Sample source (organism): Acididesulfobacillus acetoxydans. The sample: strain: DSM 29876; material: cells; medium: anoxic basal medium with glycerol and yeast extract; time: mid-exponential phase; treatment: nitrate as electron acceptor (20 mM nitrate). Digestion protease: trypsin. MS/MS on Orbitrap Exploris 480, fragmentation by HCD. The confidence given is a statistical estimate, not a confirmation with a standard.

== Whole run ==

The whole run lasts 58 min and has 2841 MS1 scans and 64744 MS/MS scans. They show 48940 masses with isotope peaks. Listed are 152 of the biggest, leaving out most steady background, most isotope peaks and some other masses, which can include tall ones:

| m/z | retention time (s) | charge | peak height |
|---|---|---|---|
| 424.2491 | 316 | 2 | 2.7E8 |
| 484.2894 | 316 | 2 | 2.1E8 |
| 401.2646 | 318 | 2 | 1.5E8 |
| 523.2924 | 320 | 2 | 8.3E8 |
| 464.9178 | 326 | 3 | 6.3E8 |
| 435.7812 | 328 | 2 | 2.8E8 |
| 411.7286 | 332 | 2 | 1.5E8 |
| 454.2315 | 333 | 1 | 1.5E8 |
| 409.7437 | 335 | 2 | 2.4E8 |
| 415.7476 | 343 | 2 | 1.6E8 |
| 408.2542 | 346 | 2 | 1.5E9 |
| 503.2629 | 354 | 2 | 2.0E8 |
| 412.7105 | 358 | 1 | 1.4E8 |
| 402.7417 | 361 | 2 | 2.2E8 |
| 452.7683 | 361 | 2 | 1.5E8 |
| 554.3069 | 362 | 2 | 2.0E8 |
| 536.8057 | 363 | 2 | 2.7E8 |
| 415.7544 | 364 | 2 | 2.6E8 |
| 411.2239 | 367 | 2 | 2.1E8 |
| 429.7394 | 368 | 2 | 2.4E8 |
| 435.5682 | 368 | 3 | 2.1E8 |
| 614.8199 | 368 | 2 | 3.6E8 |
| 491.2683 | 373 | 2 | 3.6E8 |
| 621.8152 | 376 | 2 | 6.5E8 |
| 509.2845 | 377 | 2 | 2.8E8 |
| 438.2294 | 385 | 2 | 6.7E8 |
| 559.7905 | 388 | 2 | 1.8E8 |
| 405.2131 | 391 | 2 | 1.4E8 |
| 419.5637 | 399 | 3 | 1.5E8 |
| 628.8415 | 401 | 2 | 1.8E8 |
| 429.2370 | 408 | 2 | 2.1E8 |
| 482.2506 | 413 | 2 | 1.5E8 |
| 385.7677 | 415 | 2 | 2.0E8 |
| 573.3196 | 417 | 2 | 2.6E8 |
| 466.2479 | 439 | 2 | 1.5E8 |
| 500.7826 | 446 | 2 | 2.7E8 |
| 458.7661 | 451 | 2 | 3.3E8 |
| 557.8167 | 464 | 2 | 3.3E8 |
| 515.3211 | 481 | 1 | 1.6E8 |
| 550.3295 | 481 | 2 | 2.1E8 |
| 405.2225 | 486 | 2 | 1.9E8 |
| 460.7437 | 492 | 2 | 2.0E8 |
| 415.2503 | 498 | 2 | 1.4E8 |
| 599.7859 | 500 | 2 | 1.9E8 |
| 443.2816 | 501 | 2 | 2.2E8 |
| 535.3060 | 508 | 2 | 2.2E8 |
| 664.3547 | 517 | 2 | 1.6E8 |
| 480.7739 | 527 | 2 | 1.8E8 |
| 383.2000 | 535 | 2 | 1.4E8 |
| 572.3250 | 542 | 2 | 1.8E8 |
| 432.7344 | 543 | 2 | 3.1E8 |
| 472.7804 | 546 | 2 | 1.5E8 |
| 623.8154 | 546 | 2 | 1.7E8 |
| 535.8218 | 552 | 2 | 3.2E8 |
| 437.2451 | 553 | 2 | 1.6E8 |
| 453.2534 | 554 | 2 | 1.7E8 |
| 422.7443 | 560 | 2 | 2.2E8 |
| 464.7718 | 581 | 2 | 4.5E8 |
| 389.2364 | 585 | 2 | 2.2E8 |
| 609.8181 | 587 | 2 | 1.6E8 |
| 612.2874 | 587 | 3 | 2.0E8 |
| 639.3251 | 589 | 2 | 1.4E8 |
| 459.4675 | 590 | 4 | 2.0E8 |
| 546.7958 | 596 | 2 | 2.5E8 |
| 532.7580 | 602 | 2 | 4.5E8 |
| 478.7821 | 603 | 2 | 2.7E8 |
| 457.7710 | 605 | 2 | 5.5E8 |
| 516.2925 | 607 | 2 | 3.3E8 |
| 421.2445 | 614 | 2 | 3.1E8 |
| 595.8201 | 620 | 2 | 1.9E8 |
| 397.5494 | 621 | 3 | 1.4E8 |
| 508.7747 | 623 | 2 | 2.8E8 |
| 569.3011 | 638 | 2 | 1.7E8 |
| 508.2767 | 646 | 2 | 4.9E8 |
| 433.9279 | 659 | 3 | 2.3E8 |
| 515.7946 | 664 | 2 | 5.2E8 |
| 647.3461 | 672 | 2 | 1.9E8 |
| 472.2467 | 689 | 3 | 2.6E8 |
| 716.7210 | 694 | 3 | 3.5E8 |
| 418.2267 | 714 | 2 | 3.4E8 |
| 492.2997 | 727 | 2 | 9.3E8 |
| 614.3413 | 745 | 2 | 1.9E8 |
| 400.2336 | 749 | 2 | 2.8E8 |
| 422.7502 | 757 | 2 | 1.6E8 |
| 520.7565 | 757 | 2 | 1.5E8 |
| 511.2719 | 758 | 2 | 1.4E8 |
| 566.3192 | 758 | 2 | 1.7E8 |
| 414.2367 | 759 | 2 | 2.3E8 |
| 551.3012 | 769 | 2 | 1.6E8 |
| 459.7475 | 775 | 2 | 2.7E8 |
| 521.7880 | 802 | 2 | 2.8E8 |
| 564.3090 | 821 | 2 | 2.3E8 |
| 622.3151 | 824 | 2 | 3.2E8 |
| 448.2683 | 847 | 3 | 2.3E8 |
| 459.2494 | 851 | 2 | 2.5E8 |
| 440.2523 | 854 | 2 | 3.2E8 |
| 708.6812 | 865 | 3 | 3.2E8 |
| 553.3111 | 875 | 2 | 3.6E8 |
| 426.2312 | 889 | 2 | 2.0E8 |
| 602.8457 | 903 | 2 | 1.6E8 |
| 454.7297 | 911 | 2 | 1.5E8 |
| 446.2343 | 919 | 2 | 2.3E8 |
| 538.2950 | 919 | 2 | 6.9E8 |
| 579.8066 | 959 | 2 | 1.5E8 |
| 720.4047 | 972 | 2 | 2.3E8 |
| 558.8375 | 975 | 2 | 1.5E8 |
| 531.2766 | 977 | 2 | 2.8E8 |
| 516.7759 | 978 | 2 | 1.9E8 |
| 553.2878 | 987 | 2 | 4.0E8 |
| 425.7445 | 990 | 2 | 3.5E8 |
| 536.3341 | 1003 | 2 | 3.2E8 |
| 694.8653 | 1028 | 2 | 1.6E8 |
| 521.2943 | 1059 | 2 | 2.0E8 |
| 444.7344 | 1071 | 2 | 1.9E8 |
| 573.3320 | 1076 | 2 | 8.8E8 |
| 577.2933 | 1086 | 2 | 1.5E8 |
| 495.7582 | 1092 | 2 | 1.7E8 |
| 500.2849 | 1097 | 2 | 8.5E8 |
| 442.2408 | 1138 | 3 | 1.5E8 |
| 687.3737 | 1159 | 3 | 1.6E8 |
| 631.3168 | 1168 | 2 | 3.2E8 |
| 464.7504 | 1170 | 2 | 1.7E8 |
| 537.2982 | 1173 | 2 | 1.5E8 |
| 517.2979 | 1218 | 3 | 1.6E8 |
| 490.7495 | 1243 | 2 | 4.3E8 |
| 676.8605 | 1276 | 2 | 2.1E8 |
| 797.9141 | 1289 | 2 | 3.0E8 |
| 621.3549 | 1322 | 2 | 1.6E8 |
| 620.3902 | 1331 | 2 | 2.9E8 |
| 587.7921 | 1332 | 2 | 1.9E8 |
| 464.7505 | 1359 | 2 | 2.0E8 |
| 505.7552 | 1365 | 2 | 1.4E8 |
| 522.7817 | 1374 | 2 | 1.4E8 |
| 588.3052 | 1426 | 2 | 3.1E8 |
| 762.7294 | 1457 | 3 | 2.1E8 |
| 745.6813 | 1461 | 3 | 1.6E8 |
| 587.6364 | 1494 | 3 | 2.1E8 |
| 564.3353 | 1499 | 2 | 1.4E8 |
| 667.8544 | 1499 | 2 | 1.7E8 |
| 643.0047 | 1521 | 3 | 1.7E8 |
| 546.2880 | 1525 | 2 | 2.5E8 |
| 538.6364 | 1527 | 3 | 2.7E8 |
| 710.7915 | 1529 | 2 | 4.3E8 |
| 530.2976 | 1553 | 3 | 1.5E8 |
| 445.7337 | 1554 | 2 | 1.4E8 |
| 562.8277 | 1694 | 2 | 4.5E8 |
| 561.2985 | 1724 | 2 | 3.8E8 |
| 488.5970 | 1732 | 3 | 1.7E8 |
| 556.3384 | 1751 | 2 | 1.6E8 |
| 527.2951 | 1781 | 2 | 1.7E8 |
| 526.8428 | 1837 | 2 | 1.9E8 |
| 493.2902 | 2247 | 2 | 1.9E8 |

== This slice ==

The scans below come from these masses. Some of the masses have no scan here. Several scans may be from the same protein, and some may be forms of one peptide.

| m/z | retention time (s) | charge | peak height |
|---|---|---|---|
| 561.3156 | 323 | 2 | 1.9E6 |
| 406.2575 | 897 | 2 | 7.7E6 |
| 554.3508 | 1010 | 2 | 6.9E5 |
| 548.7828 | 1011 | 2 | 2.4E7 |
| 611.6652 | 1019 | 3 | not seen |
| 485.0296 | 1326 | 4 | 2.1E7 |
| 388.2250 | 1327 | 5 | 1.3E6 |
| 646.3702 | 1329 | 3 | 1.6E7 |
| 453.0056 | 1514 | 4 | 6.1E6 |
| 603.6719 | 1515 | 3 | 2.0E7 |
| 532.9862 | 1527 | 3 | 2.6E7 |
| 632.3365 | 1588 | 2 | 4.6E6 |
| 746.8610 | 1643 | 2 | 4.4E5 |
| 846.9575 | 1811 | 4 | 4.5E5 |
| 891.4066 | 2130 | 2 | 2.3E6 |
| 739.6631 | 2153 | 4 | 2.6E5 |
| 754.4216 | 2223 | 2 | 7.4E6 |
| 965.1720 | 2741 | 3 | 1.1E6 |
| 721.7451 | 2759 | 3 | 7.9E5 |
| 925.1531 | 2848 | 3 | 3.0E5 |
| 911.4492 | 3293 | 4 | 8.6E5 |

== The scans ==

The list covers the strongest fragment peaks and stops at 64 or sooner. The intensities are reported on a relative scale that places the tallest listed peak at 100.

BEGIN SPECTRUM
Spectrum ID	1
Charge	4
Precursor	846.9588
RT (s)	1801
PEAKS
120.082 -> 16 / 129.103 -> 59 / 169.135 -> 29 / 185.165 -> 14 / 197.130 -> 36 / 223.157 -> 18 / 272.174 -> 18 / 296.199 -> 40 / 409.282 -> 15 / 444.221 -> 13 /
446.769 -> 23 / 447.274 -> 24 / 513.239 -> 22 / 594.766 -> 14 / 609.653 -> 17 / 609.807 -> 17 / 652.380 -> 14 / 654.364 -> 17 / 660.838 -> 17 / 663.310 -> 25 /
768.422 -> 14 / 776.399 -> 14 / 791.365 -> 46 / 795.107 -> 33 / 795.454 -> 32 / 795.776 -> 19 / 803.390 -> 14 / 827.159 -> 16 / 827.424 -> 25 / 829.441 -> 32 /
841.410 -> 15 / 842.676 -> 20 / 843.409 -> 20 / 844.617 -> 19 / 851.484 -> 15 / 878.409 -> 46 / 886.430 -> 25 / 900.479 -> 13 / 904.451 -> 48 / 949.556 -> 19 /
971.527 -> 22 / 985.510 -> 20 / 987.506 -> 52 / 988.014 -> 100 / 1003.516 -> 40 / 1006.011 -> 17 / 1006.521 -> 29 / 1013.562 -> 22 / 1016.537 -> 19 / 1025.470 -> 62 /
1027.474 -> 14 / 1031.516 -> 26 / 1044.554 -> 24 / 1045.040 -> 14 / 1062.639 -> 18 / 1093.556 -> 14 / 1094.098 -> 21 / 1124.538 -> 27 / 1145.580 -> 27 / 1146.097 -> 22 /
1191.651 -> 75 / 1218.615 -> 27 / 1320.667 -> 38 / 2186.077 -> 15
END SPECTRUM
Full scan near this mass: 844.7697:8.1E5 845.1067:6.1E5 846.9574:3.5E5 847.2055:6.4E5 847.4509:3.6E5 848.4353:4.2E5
Possible sequences:
  EGKFAEEIVPVVIPQKKGDPVVFSQDEFPR | strong
Peak assignments: imm F (120.08), y2 (272.17), int VPV (296.20), int IVPV (409.28), b4-H2O (444.22), y8^2 (513.24), int PQKKGD (654.36), y11^2 (660.84), y5 (663.31), y27^4 (768.42), b7 (791.37), y7 (878.41), b8-H2O (886.43), b8 (904.45), b9-H2O (985.51), y17^2 (987.51), y17^2 13C (988.01), b9 (1003.52), y8 (1025.47), y9 (1124.54), y21^2 (1191.65), y11 (1320.67)

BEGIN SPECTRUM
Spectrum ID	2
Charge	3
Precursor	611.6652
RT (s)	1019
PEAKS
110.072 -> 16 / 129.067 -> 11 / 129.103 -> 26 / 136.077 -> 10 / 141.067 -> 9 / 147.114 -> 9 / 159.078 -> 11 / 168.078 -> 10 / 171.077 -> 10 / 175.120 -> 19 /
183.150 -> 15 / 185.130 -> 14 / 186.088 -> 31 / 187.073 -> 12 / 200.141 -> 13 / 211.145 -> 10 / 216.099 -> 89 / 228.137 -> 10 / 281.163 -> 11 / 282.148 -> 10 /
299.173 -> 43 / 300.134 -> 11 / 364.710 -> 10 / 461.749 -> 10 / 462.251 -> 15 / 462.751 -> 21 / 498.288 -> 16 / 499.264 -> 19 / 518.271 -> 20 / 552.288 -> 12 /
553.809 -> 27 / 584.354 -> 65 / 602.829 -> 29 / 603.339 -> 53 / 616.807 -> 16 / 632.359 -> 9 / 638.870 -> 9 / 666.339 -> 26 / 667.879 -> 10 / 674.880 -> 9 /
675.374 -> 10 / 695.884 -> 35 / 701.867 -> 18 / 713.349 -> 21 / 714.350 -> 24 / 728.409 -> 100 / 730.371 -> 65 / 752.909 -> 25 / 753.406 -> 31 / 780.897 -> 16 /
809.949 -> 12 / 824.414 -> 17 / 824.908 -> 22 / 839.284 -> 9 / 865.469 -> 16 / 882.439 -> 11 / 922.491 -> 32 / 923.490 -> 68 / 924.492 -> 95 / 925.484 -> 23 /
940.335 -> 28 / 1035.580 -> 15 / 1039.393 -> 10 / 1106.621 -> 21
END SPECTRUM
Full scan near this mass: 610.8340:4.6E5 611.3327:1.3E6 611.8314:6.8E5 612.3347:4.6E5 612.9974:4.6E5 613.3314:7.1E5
Possible sequences:
  TNLNGGAVALGHPIGASGAR | very strong
Peak assignments: imm H (110.07), y1 (175.12), int GGA (186.09), b2 (216.10), int GAV (228.14), int GAVA (299.17), int NGGA (300.13), y8^2 (364.71), y10^2 (461.75), y6 (518.27), y12^2 (553.81), y13^2 (603.34), y14^2 (638.87), y16^2 (695.88), y8 (728.41), y17^2 (752.91), y17^2 13C (753.41), y9 (865.47), y10 (922.49), y11 (1035.58), y12 (1106.62)

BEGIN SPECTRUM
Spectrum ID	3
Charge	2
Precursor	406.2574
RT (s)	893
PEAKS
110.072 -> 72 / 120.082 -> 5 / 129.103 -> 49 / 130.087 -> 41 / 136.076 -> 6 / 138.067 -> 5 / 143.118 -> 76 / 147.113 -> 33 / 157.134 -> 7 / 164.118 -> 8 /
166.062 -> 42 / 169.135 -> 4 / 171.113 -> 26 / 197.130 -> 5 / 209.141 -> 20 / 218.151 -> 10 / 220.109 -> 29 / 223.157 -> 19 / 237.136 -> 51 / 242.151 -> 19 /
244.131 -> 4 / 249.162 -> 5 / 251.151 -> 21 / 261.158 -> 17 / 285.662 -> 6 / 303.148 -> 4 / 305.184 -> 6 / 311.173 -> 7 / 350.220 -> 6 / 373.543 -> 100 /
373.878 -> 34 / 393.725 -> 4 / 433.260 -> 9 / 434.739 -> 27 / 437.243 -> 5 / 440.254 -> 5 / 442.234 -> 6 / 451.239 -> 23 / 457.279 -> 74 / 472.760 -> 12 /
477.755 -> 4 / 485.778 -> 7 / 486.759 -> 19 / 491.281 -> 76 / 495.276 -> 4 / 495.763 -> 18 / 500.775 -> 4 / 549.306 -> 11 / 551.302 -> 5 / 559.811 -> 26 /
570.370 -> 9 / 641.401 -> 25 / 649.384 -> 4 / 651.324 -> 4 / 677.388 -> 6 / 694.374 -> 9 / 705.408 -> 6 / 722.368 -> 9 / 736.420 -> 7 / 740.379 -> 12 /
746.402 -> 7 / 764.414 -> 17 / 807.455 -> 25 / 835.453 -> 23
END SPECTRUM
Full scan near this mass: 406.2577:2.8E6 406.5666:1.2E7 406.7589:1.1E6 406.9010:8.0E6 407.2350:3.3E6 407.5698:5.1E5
Possible sequences:
  GIAIPVNK | very strong
Peak assignments: y1-H2O (129.10), y1-NH3 (130.09), a2 (143.12), y1 (147.11), b2 (171.11), b3 (242.15), y2-NH3 (244.13), y2 (261.16), int PVN (311.17), y4-NH3 (440.25), y4 (457.28), y6 (641.40)
Probable second peptide in the scan: VHLYRPFSAK (3+), giving y2 (218.15), b2 (237.14), y3 (305.18), b3 (350.22), y5 (549.31), y6 (705.41)

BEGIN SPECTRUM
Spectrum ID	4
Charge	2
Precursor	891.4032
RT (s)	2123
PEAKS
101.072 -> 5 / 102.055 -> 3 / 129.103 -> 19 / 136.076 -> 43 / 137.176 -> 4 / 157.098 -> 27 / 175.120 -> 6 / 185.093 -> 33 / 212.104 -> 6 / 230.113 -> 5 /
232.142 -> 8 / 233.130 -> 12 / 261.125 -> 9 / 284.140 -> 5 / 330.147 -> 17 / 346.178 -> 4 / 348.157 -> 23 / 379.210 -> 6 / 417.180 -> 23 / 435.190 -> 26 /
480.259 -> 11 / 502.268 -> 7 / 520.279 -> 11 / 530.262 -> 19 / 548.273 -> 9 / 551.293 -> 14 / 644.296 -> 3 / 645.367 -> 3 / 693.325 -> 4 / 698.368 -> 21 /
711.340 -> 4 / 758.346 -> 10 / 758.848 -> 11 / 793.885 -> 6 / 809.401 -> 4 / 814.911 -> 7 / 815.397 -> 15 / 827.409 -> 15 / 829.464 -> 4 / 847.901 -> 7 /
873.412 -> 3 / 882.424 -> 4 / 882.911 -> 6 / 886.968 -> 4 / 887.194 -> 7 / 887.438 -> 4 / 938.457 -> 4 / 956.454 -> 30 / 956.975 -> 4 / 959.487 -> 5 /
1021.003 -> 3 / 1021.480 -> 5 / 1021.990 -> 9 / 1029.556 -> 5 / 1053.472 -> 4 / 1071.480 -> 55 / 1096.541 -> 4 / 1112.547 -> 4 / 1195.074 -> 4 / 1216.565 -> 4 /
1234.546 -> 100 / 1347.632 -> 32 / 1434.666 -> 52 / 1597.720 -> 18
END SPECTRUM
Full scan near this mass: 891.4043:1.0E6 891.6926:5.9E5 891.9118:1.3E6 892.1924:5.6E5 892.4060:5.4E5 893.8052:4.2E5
Possible sequences:
  SPYSLYDEEFATFGR | strong
Peak assignments: imm E (102.06), imm Y (136.08), a2 (157.10), y1 (175.12), b2 (185.09), y2 (232.14), int PY-CO (233.13), int PY (261.13), b3-H2O (330.15), b3 (348.16), y3 (379.21), b4-H2O (417.18), b4 (435.19), y4 (480.26), a5 (520.28), b5-H2O (530.26), b5 (548.27), y5 (551.29), b6-H2O (693.33), y6 (698.37), b6 (711.34), y7-H2O (809.40), y7 (827.41), y14^2 (847.90), y8 (956.45), y9-H2O (1053.47), y9 (1071.48), y10 (1234.55), y11 (1347.63), y12 (1434.67), y13 (1597.72)

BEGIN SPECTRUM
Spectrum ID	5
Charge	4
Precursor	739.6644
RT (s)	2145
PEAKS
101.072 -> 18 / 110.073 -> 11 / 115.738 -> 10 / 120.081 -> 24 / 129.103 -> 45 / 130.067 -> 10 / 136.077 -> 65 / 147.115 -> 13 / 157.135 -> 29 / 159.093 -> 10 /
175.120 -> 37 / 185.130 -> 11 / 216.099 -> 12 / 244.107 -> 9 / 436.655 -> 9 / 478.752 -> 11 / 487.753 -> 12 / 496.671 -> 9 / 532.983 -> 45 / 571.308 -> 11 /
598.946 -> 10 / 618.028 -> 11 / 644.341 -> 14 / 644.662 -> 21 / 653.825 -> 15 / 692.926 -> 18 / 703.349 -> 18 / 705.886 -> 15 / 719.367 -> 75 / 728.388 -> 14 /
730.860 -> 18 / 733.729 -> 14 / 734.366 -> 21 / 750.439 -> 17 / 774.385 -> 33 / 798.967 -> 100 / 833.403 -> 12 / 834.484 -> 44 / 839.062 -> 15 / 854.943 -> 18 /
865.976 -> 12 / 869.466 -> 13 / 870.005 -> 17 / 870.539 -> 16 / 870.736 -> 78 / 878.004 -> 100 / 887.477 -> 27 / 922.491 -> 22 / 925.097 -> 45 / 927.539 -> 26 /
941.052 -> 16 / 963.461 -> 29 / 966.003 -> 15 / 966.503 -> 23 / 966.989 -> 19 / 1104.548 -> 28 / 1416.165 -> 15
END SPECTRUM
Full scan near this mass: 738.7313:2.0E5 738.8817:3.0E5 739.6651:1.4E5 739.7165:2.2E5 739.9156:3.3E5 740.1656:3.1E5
Possible sequences:
  TPVGSFGGALSQVSAPDLGALTIRESIRR | strong
Peak assignments: imm Q (101.07), imm F (120.08), y1 (175.12), y14^3 (532.98), y12^2 (692.93), b8 (703.35), y13^2 (750.44), b9 (774.39), y14^2 (798.97), y15^2 (834.48), b10-H2O (869.47), y16^2 (878.00), b10 (887.48), y17^2 (927.54)

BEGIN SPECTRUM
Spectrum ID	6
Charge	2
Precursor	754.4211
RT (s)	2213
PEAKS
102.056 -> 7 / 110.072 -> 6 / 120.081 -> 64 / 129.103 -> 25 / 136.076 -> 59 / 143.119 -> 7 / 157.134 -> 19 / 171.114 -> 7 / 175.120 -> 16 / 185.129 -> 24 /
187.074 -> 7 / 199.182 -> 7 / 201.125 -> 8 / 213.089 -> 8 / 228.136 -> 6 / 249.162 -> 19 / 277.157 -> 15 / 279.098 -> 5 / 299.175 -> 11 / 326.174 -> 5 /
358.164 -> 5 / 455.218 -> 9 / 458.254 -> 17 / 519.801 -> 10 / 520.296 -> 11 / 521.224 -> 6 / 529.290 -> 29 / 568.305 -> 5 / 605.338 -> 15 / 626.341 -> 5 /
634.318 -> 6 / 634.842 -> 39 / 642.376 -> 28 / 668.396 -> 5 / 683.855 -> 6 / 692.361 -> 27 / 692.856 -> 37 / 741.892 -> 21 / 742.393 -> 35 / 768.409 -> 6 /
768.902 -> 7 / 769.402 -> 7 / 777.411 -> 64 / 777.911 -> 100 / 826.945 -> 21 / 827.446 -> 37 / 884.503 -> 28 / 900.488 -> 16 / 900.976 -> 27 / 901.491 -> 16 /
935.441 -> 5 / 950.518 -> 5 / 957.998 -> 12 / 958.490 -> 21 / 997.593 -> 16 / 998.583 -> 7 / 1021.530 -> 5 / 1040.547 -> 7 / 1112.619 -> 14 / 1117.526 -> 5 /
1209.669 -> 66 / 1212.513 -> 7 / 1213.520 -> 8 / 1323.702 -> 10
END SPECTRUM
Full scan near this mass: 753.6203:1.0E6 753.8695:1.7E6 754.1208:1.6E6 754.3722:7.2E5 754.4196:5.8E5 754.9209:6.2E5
Possible sequences:
  ALNPDLEIIAPWR | very strong
Peak assignments: imm E (102.06), a2 (157.13), y1 (175.12), b2 (185.13), b3 (299.18), int PDL (326.17), int DLE (358.16), int PDLE (455.22), y3 (458.25), y4 (529.29), int PDLEI (568.31), y10^2 (605.34), y5 (642.38), y7 (884.50), y8 (997.59), y9 (1112.62), y10 (1209.67), y11 (1323.70)

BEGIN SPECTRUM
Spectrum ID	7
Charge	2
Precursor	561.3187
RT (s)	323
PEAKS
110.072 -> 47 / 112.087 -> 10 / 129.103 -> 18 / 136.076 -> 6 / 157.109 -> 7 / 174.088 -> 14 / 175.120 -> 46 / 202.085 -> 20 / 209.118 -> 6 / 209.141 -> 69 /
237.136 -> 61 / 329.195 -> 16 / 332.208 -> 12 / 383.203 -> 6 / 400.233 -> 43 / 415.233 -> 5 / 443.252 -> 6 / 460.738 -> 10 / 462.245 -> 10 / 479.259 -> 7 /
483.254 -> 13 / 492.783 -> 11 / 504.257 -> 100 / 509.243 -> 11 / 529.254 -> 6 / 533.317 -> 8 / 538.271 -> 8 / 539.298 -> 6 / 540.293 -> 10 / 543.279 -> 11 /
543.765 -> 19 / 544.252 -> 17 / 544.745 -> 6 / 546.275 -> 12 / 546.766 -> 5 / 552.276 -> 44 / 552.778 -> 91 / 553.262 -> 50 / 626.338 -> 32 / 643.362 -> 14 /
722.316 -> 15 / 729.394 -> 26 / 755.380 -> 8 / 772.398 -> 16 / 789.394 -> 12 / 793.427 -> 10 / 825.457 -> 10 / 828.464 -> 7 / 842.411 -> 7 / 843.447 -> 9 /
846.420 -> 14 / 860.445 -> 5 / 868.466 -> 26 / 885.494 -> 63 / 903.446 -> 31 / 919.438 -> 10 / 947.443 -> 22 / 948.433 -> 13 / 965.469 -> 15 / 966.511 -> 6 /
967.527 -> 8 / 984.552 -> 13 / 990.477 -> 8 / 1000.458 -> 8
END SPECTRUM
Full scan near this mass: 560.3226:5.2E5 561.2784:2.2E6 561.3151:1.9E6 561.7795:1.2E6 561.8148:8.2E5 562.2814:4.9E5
Possible sequences:
  HVLESARPGR | very strong
Peak assignments: imm H (110.07), imm R-NH3 (112.09), y1-H2O (157.11), y1 (175.12), a2 (209.14), b2 (237.14), y3 (329.20), b3-H2O (332.21), y8^2 (443.25), b4 (479.26), y9^2 (492.78), y5-NH3 (539.30), y6-NH3 (626.34), y6 (643.36), y7-NH3 (755.38), y7 (772.40), b7 (793.43), y8-NH3 (868.47), y8 (885.49), y9-NH3 (967.53), y9 (984.55)

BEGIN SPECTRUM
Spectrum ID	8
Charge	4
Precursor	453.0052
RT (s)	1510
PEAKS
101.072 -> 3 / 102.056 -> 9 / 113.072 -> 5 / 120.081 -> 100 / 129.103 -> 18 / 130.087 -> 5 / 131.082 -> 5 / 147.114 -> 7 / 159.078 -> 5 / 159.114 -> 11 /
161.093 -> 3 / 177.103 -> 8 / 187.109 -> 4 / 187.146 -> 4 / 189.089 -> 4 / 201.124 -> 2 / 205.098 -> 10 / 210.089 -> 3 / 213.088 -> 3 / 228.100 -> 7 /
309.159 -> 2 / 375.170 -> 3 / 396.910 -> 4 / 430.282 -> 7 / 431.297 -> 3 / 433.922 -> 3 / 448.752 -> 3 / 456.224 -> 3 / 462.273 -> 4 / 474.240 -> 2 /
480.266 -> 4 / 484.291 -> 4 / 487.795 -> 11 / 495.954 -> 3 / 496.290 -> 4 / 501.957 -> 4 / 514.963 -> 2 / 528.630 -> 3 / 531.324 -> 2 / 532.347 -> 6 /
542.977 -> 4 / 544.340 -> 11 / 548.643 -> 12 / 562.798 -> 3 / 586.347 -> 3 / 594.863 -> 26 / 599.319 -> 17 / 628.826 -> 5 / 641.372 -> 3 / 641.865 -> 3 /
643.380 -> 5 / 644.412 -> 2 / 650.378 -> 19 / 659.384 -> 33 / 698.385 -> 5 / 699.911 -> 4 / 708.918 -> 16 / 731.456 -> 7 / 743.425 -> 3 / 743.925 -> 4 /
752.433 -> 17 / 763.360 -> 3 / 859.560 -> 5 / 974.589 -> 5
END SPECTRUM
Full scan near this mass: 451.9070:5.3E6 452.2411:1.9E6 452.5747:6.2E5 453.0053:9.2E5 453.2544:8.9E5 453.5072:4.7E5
Possible sequences:
  FGTSVETLDKLRPAFK | very strong
Peak assignments: imm E (102.06), imm F (120.08), y1-H2O (129.10), y1-NH3 (130.09), int GT-CO (131.08), y1 (147.11), int GT (159.08), int SV-CO (159.11), int TS-CO (161.09), a2 (177.10), int SV (187.11), int TS (189.09), b2 (205.10), b4-H2O (375.17), y10^3 (396.91), y7^2 (430.28), precursor-NH3^4 (448.75), y4 (462.27), b5-H2O (474.24), y8^2 (487.80), y13^3 (501.96), y9^2 (544.34), y10-NH3^2 (586.35), y10^2 (594.86), y11-H2O^2 (650.38), y11^2 (659.38), y12-H2O^2 (699.91), y12^2 (708.92), y6 (731.46), y13-H2O^2 (743.43), y13-NH3^2 (743.93), y13^2 (752.43), y7 (859.56), y8 (974.59)

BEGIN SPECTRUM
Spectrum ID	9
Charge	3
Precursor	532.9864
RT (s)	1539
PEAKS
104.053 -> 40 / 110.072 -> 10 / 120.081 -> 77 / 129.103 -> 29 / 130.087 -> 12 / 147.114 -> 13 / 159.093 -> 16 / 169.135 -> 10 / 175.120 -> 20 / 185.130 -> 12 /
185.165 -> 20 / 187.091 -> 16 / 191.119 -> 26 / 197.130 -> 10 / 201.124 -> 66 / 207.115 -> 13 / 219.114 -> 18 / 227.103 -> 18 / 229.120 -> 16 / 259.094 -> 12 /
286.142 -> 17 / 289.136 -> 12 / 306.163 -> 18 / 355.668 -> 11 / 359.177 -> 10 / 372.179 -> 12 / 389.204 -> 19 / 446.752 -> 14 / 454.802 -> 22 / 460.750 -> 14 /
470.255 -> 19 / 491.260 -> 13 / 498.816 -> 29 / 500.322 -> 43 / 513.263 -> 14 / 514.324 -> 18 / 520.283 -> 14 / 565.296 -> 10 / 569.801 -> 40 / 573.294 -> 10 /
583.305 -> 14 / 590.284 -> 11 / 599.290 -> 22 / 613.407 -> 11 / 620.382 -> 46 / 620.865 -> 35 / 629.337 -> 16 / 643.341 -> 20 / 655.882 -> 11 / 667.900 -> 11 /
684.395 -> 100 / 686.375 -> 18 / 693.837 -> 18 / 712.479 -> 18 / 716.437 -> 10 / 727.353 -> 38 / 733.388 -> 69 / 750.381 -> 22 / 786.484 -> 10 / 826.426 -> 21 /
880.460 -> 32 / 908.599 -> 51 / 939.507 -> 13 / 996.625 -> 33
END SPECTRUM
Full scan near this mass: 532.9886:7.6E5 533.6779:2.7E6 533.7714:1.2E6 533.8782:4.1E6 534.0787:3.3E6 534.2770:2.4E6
Possible sequences:
  FAEEIVPVVIPQKK | very strong
Peak assignments: imm F (120.08), y1-H2O (129.10), y1-NH3 (130.09), y1 (147.11), a2 (191.12), b2 (219.11), int EEI (372.18), y8^2 (454.80), y4 (500.32), b5 (590.28), y5 (613.41), y6 (712.48), y13-H2O^2 (716.44), y8 (908.60)
Probable second peptide in the scan: IGAGHLHPHFAFVDPELVQESHAR (5+), giving y1 (175.12), y5 (599.29), b7 (686.38), y6 (727.35), y7 (826.43), y8 (939.51)

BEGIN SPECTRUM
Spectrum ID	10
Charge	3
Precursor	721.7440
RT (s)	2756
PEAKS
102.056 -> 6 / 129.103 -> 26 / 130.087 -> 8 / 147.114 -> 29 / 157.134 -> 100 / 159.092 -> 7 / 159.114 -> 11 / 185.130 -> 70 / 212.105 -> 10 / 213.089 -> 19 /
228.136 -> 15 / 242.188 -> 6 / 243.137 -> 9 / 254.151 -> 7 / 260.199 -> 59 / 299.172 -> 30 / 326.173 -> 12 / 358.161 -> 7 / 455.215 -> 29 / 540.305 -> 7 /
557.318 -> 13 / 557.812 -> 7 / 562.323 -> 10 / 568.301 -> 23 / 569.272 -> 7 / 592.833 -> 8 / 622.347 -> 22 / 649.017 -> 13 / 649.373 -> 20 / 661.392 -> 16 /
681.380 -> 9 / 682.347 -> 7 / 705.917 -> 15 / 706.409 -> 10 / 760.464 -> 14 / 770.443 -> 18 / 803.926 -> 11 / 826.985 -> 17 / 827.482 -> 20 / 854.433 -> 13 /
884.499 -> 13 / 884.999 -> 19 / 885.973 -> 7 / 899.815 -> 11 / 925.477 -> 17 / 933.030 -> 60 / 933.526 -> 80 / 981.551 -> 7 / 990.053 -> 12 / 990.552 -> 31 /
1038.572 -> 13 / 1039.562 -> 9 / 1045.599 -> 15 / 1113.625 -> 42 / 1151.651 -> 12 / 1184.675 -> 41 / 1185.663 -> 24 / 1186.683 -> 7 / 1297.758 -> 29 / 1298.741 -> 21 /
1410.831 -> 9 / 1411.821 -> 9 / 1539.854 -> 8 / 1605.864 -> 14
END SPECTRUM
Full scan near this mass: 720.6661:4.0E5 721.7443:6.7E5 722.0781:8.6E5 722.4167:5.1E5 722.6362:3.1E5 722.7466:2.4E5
Relative to scan 6, this peptide measures about 655.38 Da heavier. Recurring here: that scan's b2 and b3. Moved by the same mass, divided by the ion's charge: scan 6's y3 to 1113.63 (y8 here), y4 to 1184.68 (y9 here), y5 to 1297.76 (y10 here), y7 to 1539.85 (y12 here), y10^2 to 933.03 (y15^2 here).
Possible sequences:
  ALNPDLEIIAPWRLWDIK | very strong
Peak assignments: imm E (102.06), y1-H2O (129.10), y1-NH3 (130.09), y1 (147.11), a2 (157.13), imm W (159.09), b2 (185.13), int NP (212.11), int PD (213.09), int LN (228.14), y2-H2O (242.19), int LE (243.14), y2 (260.20), b3 (299.17), int PDL (326.17), int DLE (358.16), int PDLE (455.22), y8^2 (557.32), int PDLEI (568.30), y9^2 (592.83), y10^2 (649.37), y11^2 (705.92), y12^2 (770.44), y13^2 (826.99), y13^2 13C (827.48), int PWRLWD (854.43), y14^2 (884.50), y14^2 13C (885.00), y15^2 (933.03), y15^2 13C (933.53), y16-NH3^2 (981.55), y16^2 (990.05), y8 (1113.63), y9 (1184.68), y10 (1297.76), y11 (1410.83), y12 (1539.85)

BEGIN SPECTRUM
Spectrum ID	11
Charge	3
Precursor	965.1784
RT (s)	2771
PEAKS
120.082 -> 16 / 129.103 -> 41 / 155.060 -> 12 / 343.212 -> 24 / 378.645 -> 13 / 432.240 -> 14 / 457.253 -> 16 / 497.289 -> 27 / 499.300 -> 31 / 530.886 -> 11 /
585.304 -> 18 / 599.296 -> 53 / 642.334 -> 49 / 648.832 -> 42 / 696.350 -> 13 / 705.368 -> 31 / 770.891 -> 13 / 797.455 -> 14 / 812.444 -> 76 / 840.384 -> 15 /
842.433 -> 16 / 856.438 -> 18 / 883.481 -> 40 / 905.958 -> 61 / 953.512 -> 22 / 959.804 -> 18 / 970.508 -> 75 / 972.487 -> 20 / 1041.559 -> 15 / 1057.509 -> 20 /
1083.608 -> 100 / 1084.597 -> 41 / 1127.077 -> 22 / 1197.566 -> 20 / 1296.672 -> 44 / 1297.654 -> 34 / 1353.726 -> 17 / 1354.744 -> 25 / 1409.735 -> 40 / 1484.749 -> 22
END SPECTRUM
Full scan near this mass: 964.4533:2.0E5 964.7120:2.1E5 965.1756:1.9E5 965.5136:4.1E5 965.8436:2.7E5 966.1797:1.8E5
Possible sequences:
  RAGITPEEVDEVIMGNVLSAGLGQNPAR | very strong
Peak assignments: y3 (343.21), y4 (457.25), b5 (499.30), y5 (585.30), b11^2 (599.30), y6 (642.33), b12^2 (648.83), b13-H2O^2 (696.35), b13^2 (705.37), b14^2 (770.89), y8 (812.44), y9 (883.48), b17^2 (905.96), b9 (953.51), y10 (970.51), y11 (1083.61), b11 (1197.57), y25-NH3^2 (1296.67), y14 (1353.73), b13 (1409.74), y15 (1484.75)

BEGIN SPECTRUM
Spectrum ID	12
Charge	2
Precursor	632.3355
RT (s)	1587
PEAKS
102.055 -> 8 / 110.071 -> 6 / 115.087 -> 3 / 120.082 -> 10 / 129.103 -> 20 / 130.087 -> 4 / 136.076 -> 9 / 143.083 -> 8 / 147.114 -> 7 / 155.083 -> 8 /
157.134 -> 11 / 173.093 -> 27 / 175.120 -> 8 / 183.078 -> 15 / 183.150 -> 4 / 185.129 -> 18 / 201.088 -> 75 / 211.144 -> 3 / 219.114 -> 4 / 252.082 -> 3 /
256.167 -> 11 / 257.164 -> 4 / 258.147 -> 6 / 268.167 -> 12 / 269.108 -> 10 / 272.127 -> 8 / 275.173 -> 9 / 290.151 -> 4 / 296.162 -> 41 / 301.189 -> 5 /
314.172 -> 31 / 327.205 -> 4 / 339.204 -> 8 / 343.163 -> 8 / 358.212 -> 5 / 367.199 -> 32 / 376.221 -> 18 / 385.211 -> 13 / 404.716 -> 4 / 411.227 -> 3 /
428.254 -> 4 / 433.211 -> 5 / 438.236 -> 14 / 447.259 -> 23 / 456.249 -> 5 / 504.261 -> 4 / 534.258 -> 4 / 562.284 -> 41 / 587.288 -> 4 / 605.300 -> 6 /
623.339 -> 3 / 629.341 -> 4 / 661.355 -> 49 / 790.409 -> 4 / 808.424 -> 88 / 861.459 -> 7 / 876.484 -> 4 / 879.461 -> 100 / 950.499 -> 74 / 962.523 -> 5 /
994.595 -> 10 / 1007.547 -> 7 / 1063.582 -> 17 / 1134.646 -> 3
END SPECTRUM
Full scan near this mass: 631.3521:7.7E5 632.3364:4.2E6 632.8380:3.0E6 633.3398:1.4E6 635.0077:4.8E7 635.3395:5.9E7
Possible sequences:
  EALAAFVDATQK | very strong
Peak assignments: a1 (102.06), int AA-CO (115.09), imm F (120.08), y1-H2O (129.10), y1-NH3 (130.09), int AA (143.08), y1 (147.11), int AL-CO (157.13), a2 (173.09), b2-H2O (183.08), int AL (185.13), b2 (201.09), int AF (219.11), int ALA (256.17), y2-H2O (257.16), y2-NH3 (258.15), y2 (275.17), int AAF (290.15), b3-H2O (296.16), b3 (314.17), int ALAA (327.21), y3-H2O (358.21), b4-H2O (367.20), y3 (376.22), b4 (385.21), y7^2 (404.72), a5 (428.25), int AFVD (433.21), b5-H2O (438.24), y4 (447.26), b5 (456.25), y5 (562.28), y6 (661.36), y7-H2O (790.41), y7 (808.42), y8 (879.46), y9 (950.50), y10 (1063.58)

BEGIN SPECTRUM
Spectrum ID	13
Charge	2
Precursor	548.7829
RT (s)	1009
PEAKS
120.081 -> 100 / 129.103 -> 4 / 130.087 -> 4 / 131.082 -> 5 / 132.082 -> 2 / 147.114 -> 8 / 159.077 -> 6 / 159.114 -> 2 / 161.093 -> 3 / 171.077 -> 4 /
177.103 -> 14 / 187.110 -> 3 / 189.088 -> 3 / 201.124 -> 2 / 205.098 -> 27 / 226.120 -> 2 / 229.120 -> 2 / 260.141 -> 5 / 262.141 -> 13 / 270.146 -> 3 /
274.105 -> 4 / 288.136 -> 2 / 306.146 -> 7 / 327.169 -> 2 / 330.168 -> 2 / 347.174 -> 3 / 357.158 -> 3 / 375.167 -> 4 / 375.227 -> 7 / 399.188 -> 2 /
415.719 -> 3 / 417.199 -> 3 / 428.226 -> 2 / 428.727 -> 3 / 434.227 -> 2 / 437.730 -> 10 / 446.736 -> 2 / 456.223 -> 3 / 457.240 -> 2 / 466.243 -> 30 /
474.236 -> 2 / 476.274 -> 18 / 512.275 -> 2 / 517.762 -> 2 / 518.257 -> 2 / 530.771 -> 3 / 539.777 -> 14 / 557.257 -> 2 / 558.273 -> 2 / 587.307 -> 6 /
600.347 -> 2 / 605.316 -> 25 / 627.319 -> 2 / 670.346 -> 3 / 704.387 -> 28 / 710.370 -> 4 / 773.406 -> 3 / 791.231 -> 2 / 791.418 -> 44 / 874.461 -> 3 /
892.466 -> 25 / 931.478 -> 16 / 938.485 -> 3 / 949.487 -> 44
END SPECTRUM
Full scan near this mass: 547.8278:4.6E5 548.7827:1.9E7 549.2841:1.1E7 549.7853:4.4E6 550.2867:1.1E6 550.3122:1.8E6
Relative to scan 8, the neutral mass is about 712.44 Da lighter. The peaks in common include scan 8's b2 and y1. Shifted by that mass: that scan's y8 to 262.14 (y2 here).
Possible sequences:
  FGTSVETLDK | very strong
Peak assignments: imm F (120.08), y1-H2O (129.10), y1-NH3 (130.09), y1 (147.11), int SV-CO (159.11), int TS-CO (161.09), int TS-H2O (171.08), a2 (177.10), int SV (187.11), int TS (189.09), int VE-CO (201.12), b2 (205.10), int VE (229.12), y2 (262.14), b3-H2O (288.14), b3 (306.15), int VET (330.17), b4-H2O (375.17), y3 (375.23), int TSVE (417.20), y8-H2O^2 (437.73), y8^2 (446.74), y9-H2O^2 (466.24), b5-H2O (474.24), y4 (476.27), precursor-H2O^2 (539.78), y5-H2O (587.31), y5 (605.32), y6 (704.39), y7-H2O (773.41), y7 (791.42), y8-H2O (874.46), y8 (892.47), y9-H2O (931.48), y9 (949.49)
Probable second peptide in the scan: SADIYLGETK (2+), giving b2 (159.08), b3 (274.11), y4 (434.23), y6 (710.37), y8 (938.49)

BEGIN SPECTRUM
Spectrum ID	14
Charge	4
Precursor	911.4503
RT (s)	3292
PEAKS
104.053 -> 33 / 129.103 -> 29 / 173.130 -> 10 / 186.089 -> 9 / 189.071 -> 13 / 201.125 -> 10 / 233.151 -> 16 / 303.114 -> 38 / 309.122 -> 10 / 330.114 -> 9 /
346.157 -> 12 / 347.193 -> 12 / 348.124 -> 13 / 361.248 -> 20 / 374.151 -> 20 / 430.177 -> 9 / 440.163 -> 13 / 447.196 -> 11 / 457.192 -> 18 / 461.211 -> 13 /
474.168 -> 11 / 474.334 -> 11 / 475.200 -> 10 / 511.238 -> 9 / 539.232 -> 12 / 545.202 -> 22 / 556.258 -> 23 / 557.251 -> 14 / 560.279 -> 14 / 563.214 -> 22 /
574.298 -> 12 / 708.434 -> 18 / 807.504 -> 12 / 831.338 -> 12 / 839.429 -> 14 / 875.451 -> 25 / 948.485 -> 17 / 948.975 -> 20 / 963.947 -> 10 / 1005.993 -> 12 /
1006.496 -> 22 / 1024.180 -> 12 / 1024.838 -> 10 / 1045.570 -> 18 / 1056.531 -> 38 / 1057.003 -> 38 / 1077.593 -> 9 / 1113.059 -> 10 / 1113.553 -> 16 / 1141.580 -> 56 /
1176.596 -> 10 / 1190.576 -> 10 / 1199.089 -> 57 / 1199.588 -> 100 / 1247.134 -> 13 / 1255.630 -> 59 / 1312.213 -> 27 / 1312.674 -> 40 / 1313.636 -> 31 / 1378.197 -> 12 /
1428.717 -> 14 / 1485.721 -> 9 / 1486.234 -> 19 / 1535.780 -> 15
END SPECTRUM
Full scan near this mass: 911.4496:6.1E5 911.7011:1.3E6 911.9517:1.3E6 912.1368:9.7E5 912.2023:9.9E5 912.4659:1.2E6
Possible sequences:
  MGNATVVDTMIIDGLTDAFHNIHMGLTAENIAEK | very strong
Peak assignments: imm M (104.05), y1-H2O (129.10), int TV-CO (173.13), int NA (186.09), b2 (189.07), int TV (201.13), b3 (303.11), int DTM-H2O (330.11), a4 (346.16), y3 (347.19), int DTM (348.12), b4 (374.15), int VDTM (447.20), b5-H2O (457.19), int DTMI (461.21), b5 (475.20), b6-H2O (556.26), b6-NH3 (557.25), y15^2 (839.43), y8 (875.45), y17^2 (948.49), y18^2 (1005.99), y18^2 13C (1006.50), y10 (1045.57), y19^2 (1056.53), y20^2 (1113.06), y20^2 13C (1113.55), y21^2 (1141.58), y11 (1176.60), y22-NH3^2 (1190.58), y22^2 (1199.09), y22^2 13C (1199.59), y23-NH3^2 (1247.13), y23^2 (1255.63), y27^2 (1485.72), y27^2 13C (1486.23)

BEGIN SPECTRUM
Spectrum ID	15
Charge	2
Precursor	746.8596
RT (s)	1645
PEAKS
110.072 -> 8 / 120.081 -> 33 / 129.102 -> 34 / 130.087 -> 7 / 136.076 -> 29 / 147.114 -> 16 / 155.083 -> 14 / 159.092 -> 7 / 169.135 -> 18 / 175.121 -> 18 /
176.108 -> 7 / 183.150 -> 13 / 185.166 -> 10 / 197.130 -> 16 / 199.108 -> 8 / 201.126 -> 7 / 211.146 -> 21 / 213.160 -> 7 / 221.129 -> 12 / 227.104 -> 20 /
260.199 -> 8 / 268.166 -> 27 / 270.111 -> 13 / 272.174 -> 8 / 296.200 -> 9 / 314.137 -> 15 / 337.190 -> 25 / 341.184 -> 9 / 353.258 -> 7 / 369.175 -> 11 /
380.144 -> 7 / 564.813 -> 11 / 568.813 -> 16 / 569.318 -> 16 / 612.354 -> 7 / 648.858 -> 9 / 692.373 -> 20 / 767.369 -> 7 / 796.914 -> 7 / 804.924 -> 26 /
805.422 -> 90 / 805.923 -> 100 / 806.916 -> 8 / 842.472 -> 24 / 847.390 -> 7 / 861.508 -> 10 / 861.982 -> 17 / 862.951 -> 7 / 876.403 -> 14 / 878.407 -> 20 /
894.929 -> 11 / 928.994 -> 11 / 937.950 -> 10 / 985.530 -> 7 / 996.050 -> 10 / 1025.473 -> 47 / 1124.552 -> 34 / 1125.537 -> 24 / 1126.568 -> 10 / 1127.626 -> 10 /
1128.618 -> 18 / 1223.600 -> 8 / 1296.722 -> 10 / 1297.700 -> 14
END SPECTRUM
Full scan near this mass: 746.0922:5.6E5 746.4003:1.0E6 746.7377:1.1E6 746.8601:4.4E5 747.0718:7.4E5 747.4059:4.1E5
Against scan 1, the neutral mass is about 1892.10 Da lighter. Recurring here: that scan's y2, y7, y8 and y9.
Possible sequences:
  GDPVVFSQDEFPR | very strong
Peak assignments: imm F (120.08), y1 (175.12), b3 (270.11), y2 (272.17), a4 (341.18), b4 (369.18), y7 (878.41), y8 (1025.47), y9 (1124.55), y10 (1223.60)

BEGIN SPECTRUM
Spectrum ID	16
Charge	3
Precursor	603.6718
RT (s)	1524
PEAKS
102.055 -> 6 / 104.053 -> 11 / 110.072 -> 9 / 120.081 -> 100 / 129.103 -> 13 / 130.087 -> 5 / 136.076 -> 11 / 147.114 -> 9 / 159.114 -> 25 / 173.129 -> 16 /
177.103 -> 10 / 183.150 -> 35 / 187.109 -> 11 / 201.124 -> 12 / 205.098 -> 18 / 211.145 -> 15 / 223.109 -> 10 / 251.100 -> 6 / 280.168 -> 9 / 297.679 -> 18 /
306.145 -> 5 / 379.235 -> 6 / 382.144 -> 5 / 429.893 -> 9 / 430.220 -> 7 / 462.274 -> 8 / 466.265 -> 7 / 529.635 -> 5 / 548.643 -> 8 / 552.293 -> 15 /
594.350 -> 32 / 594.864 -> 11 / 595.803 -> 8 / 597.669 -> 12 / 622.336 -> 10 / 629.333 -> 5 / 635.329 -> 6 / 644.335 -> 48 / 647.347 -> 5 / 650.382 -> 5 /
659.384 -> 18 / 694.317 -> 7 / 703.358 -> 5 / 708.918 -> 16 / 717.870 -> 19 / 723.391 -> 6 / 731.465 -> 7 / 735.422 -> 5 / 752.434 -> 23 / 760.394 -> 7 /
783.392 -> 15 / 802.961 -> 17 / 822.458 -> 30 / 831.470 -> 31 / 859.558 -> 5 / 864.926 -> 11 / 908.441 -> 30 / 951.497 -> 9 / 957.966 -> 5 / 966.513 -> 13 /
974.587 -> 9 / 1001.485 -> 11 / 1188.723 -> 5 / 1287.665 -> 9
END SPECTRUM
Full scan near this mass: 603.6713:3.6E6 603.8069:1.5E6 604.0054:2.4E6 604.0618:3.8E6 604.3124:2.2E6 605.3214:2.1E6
Same neutral mass as scan 8, in a different charge state and at about the same time. Shared peaks include scan 8's y4, y6, y7, y8, y10^2, y11^2, y12^2 and y13^2.
Possible sequences:
  FGTSVETLDKLRPAFK | very strong
Peak assignments: imm E (102.06), imm F (120.08), y1-H2O (129.10), y1-NH3 (130.09), y1 (147.11), a2 (177.10), b2 (205.10), b3 (306.15), y4 (462.27), y10^2 (594.86), precursor-H2O^3 (597.67), y11-H2O^2 (650.38), y11^2 (659.38), y12^2 (708.92), y6 (731.47), y13^2 (752.43), y14^2 (802.96), y15-H2O^2 (822.46), y15^2 (831.47), y7 (859.56), y8 (974.59), y10 (1188.72)
Probable second peptide in the scan: LSPLSVSYMFPSHGSVEPGHRK (4+), giving b2 (201.12), y5 (594.35), y6 (723.39), y9 (966.51), y12 (1287.67)

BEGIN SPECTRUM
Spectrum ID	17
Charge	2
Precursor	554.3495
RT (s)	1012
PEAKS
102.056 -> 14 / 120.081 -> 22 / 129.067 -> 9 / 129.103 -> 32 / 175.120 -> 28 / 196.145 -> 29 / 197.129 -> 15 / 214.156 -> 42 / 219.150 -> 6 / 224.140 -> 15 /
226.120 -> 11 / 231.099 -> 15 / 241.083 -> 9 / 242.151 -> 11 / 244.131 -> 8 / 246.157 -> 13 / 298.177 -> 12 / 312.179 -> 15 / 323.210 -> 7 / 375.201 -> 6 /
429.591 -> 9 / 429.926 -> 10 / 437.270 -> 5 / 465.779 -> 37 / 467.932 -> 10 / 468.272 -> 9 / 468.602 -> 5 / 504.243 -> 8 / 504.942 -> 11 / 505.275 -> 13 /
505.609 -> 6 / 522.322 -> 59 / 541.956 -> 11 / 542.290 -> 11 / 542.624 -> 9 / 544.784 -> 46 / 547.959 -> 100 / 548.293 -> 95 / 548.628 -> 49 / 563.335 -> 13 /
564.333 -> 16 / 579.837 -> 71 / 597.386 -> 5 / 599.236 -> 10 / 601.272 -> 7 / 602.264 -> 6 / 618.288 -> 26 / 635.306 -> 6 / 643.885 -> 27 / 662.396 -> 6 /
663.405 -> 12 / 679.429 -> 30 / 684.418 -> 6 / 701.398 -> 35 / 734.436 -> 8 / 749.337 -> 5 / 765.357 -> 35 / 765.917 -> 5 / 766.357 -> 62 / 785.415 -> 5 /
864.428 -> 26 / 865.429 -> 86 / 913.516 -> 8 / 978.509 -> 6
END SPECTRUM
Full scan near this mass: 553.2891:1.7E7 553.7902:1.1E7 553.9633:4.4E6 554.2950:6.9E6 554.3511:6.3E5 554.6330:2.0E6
Possible sequences: no reliable match

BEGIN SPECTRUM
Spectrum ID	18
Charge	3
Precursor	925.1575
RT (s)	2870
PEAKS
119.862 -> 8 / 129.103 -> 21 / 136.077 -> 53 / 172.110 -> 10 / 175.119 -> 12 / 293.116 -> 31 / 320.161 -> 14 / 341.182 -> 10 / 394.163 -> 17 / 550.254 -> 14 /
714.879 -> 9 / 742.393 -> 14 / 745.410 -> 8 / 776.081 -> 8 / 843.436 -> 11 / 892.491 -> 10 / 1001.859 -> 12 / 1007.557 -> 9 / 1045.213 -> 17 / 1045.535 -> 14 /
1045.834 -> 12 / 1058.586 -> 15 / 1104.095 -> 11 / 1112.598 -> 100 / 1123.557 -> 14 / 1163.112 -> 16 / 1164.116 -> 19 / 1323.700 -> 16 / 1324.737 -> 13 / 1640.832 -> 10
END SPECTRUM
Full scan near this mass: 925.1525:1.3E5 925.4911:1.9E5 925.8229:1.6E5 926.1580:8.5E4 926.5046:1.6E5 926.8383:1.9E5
Possible sequences:
  GVYETPGGTILYQAHQALEQLTLDR | strong
Peak assignments: a2 (129.10), imm Y (136.08), y1 (175.12), int YE (293.12), b3 (320.16), int YET (394.16), b5 (550.25), y6 (745.41), y14^2 (843.44), y9 (1058.59), y20^2 (1112.60), y21^2 (1163.11), y11 (1323.70)

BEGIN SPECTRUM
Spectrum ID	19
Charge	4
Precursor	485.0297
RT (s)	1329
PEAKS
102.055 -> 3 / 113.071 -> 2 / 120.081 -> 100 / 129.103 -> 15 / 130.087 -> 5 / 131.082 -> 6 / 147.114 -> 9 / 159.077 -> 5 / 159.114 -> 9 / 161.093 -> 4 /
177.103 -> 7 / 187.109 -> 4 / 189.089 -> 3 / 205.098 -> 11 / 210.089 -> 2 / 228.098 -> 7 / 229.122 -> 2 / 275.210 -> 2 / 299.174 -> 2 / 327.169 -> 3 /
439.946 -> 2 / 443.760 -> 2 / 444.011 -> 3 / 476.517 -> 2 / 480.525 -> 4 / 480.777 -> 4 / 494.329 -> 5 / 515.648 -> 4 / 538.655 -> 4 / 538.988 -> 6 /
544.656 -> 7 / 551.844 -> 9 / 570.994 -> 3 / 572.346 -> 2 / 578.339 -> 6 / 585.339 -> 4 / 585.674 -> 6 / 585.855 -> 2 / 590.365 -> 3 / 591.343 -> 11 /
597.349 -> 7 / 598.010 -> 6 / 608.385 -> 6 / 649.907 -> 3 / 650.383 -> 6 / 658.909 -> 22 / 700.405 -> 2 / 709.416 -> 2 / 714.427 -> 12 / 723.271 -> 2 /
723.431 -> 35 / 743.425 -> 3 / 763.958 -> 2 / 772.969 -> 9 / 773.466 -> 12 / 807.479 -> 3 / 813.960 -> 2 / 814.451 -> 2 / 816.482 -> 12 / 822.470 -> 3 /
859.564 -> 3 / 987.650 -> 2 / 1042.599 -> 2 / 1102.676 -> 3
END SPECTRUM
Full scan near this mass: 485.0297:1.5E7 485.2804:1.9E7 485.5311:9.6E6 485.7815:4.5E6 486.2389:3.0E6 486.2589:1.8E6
Against scan 16, the neutral mass is about 128.10 Da heavier. Recurring here: scan 16's b2 and y1. Shifted by that mass, divided by the ion's charge: that scan's y4 to 590.37 (y5 here), y6 to 859.56 (y7 here), y7 to 987.65 (y8 here), y8 to 1102.68 (y9 here), y10^2 to 658.91 (y11^2 here).
Possible sequences:
  FGTSVETLDKLRPAFKK | very strong
Peak assignments: imm E (102.06), imm F (120.08), y1-H2O (129.10), y1-NH3 (130.09), int GT-CO (131.08), y1 (147.11), int GT (159.08), int SV-CO (159.11), int TS-CO (161.09), a2 (177.10), int SV (187.11), int TS (189.09), b2 (205.10), y2 (275.21), precursor-H2O^4 (480.53), precursor-NH3^4 (480.78), y8^2 (494.33), y13^3 (515.65), y14^3 (544.66), y9^2 (551.84), y15^3 (578.34), y5 (590.37), y16^3 (597.35), y10^2 (608.39), y11-H2O^2 (649.91), y11^2 (658.91), y12-H2O^2 (714.43), y12^2 (723.43), y13-H2O^2 (763.96), y13^2 (772.97), y13^2 13C (773.47), y14-H2O^2 (807.48), y14^2 (816.48), y7 (859.56), y8 (987.65), y9 (1102.68)

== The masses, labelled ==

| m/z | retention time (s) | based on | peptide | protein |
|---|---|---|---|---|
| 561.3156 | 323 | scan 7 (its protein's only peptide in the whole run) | HVLESARPGR | DGC domain (A0A8S0VX32) (rests on one peptide) |
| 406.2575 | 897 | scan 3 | GIAIPVNK | argG |
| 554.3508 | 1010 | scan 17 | unknown | - |
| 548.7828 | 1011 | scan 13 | FGTSVETLDK | Acetyl-CoA acetyltransferase (A0A8S0XVR6) |
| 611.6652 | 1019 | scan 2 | TNLNGGAVALGHPIGASGAR | Acetyl-CoA acetyltransferase (A0A8S0XVR6) |
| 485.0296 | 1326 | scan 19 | FGTSVETLDKLRPAFKK | Acetyl-CoA acetyltransferase (A0A8S0XVR6) |
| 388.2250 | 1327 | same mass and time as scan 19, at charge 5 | FGTSVETLDKLRPAFKK | Acetyl-CoA acetyltransferase (A0A8S0XVR6) |
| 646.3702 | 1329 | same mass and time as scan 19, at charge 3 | FGTSVETLDKLRPAFKK | Acetyl-CoA acetyltransferase (A0A8S0XVR6) |
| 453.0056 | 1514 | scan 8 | FGTSVETLDKLRPAFK | Acetyl-CoA acetyltransferase (A0A8S0XVR6) |
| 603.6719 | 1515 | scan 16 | FGTSVETLDKLRPAFK | Acetyl-CoA acetyltransferase (A0A8S0XVR6) |
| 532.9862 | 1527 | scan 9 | FAEEIVPVVIPQKK | Acetyl-CoA acetyltransferase (A0A8S0XVR6) |
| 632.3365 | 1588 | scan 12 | EALAAFVDATQK | argG |
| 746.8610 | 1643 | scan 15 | GDPVVFSQDEFPR | Acetyl-CoA acetyltransferase (A0A8S0XVR6) |
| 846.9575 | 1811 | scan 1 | EGKFAEEIVPVVIPQKKGDPVVFSQDEFPR | Acetyl-CoA acetyltransferase (A0A8S0XVR6) |
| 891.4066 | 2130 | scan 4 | SPYSLYDEEFATFGR | argG |
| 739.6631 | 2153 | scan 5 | TPVGSFGGALSQVSAPDLGALTIRESIRR | Acetyl-CoA acetyltransferase (A0A8S0XVR6) |
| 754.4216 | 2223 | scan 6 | ALNPDLEIIAPWR | argG |
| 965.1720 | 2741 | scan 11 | RAGITPEEVDEVIMGNVLSAGLGQNPAR | Acetyl-CoA acetyltransferase (A0A8S0XVR6) |
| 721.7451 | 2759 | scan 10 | ALNPDLEIIAPWRLWDIK | argG |
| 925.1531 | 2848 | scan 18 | GVYETPGGTILYQAHQALEQLTLDR | argG |
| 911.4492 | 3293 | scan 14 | MGNATVVDTMIIDGLTDAFHNIHMGLTAENIAEK | Acetyl-CoA acetyltransferase (A0A8S0XVR6) |

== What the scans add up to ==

- Scans 1, 2, 5, 8, 9, 11, 13, 14, 15, 16 and 19: 10 peptides of Acetyl-CoA acetyltransferase (DEACI_1120, A0A8S0XVR6). These scans cover residues 12-67, 134-167, 192-238 and 338-357 of its 392 residues.
- Scans 3, 4, 6, 10, 12 and 18: 6 peptides of Argininosuccinate synthase (argG, A0A8S0VW08). These scans cover residues 132-149, 162-169, 269-293, 321-332 and 354-368 of its 401 residues.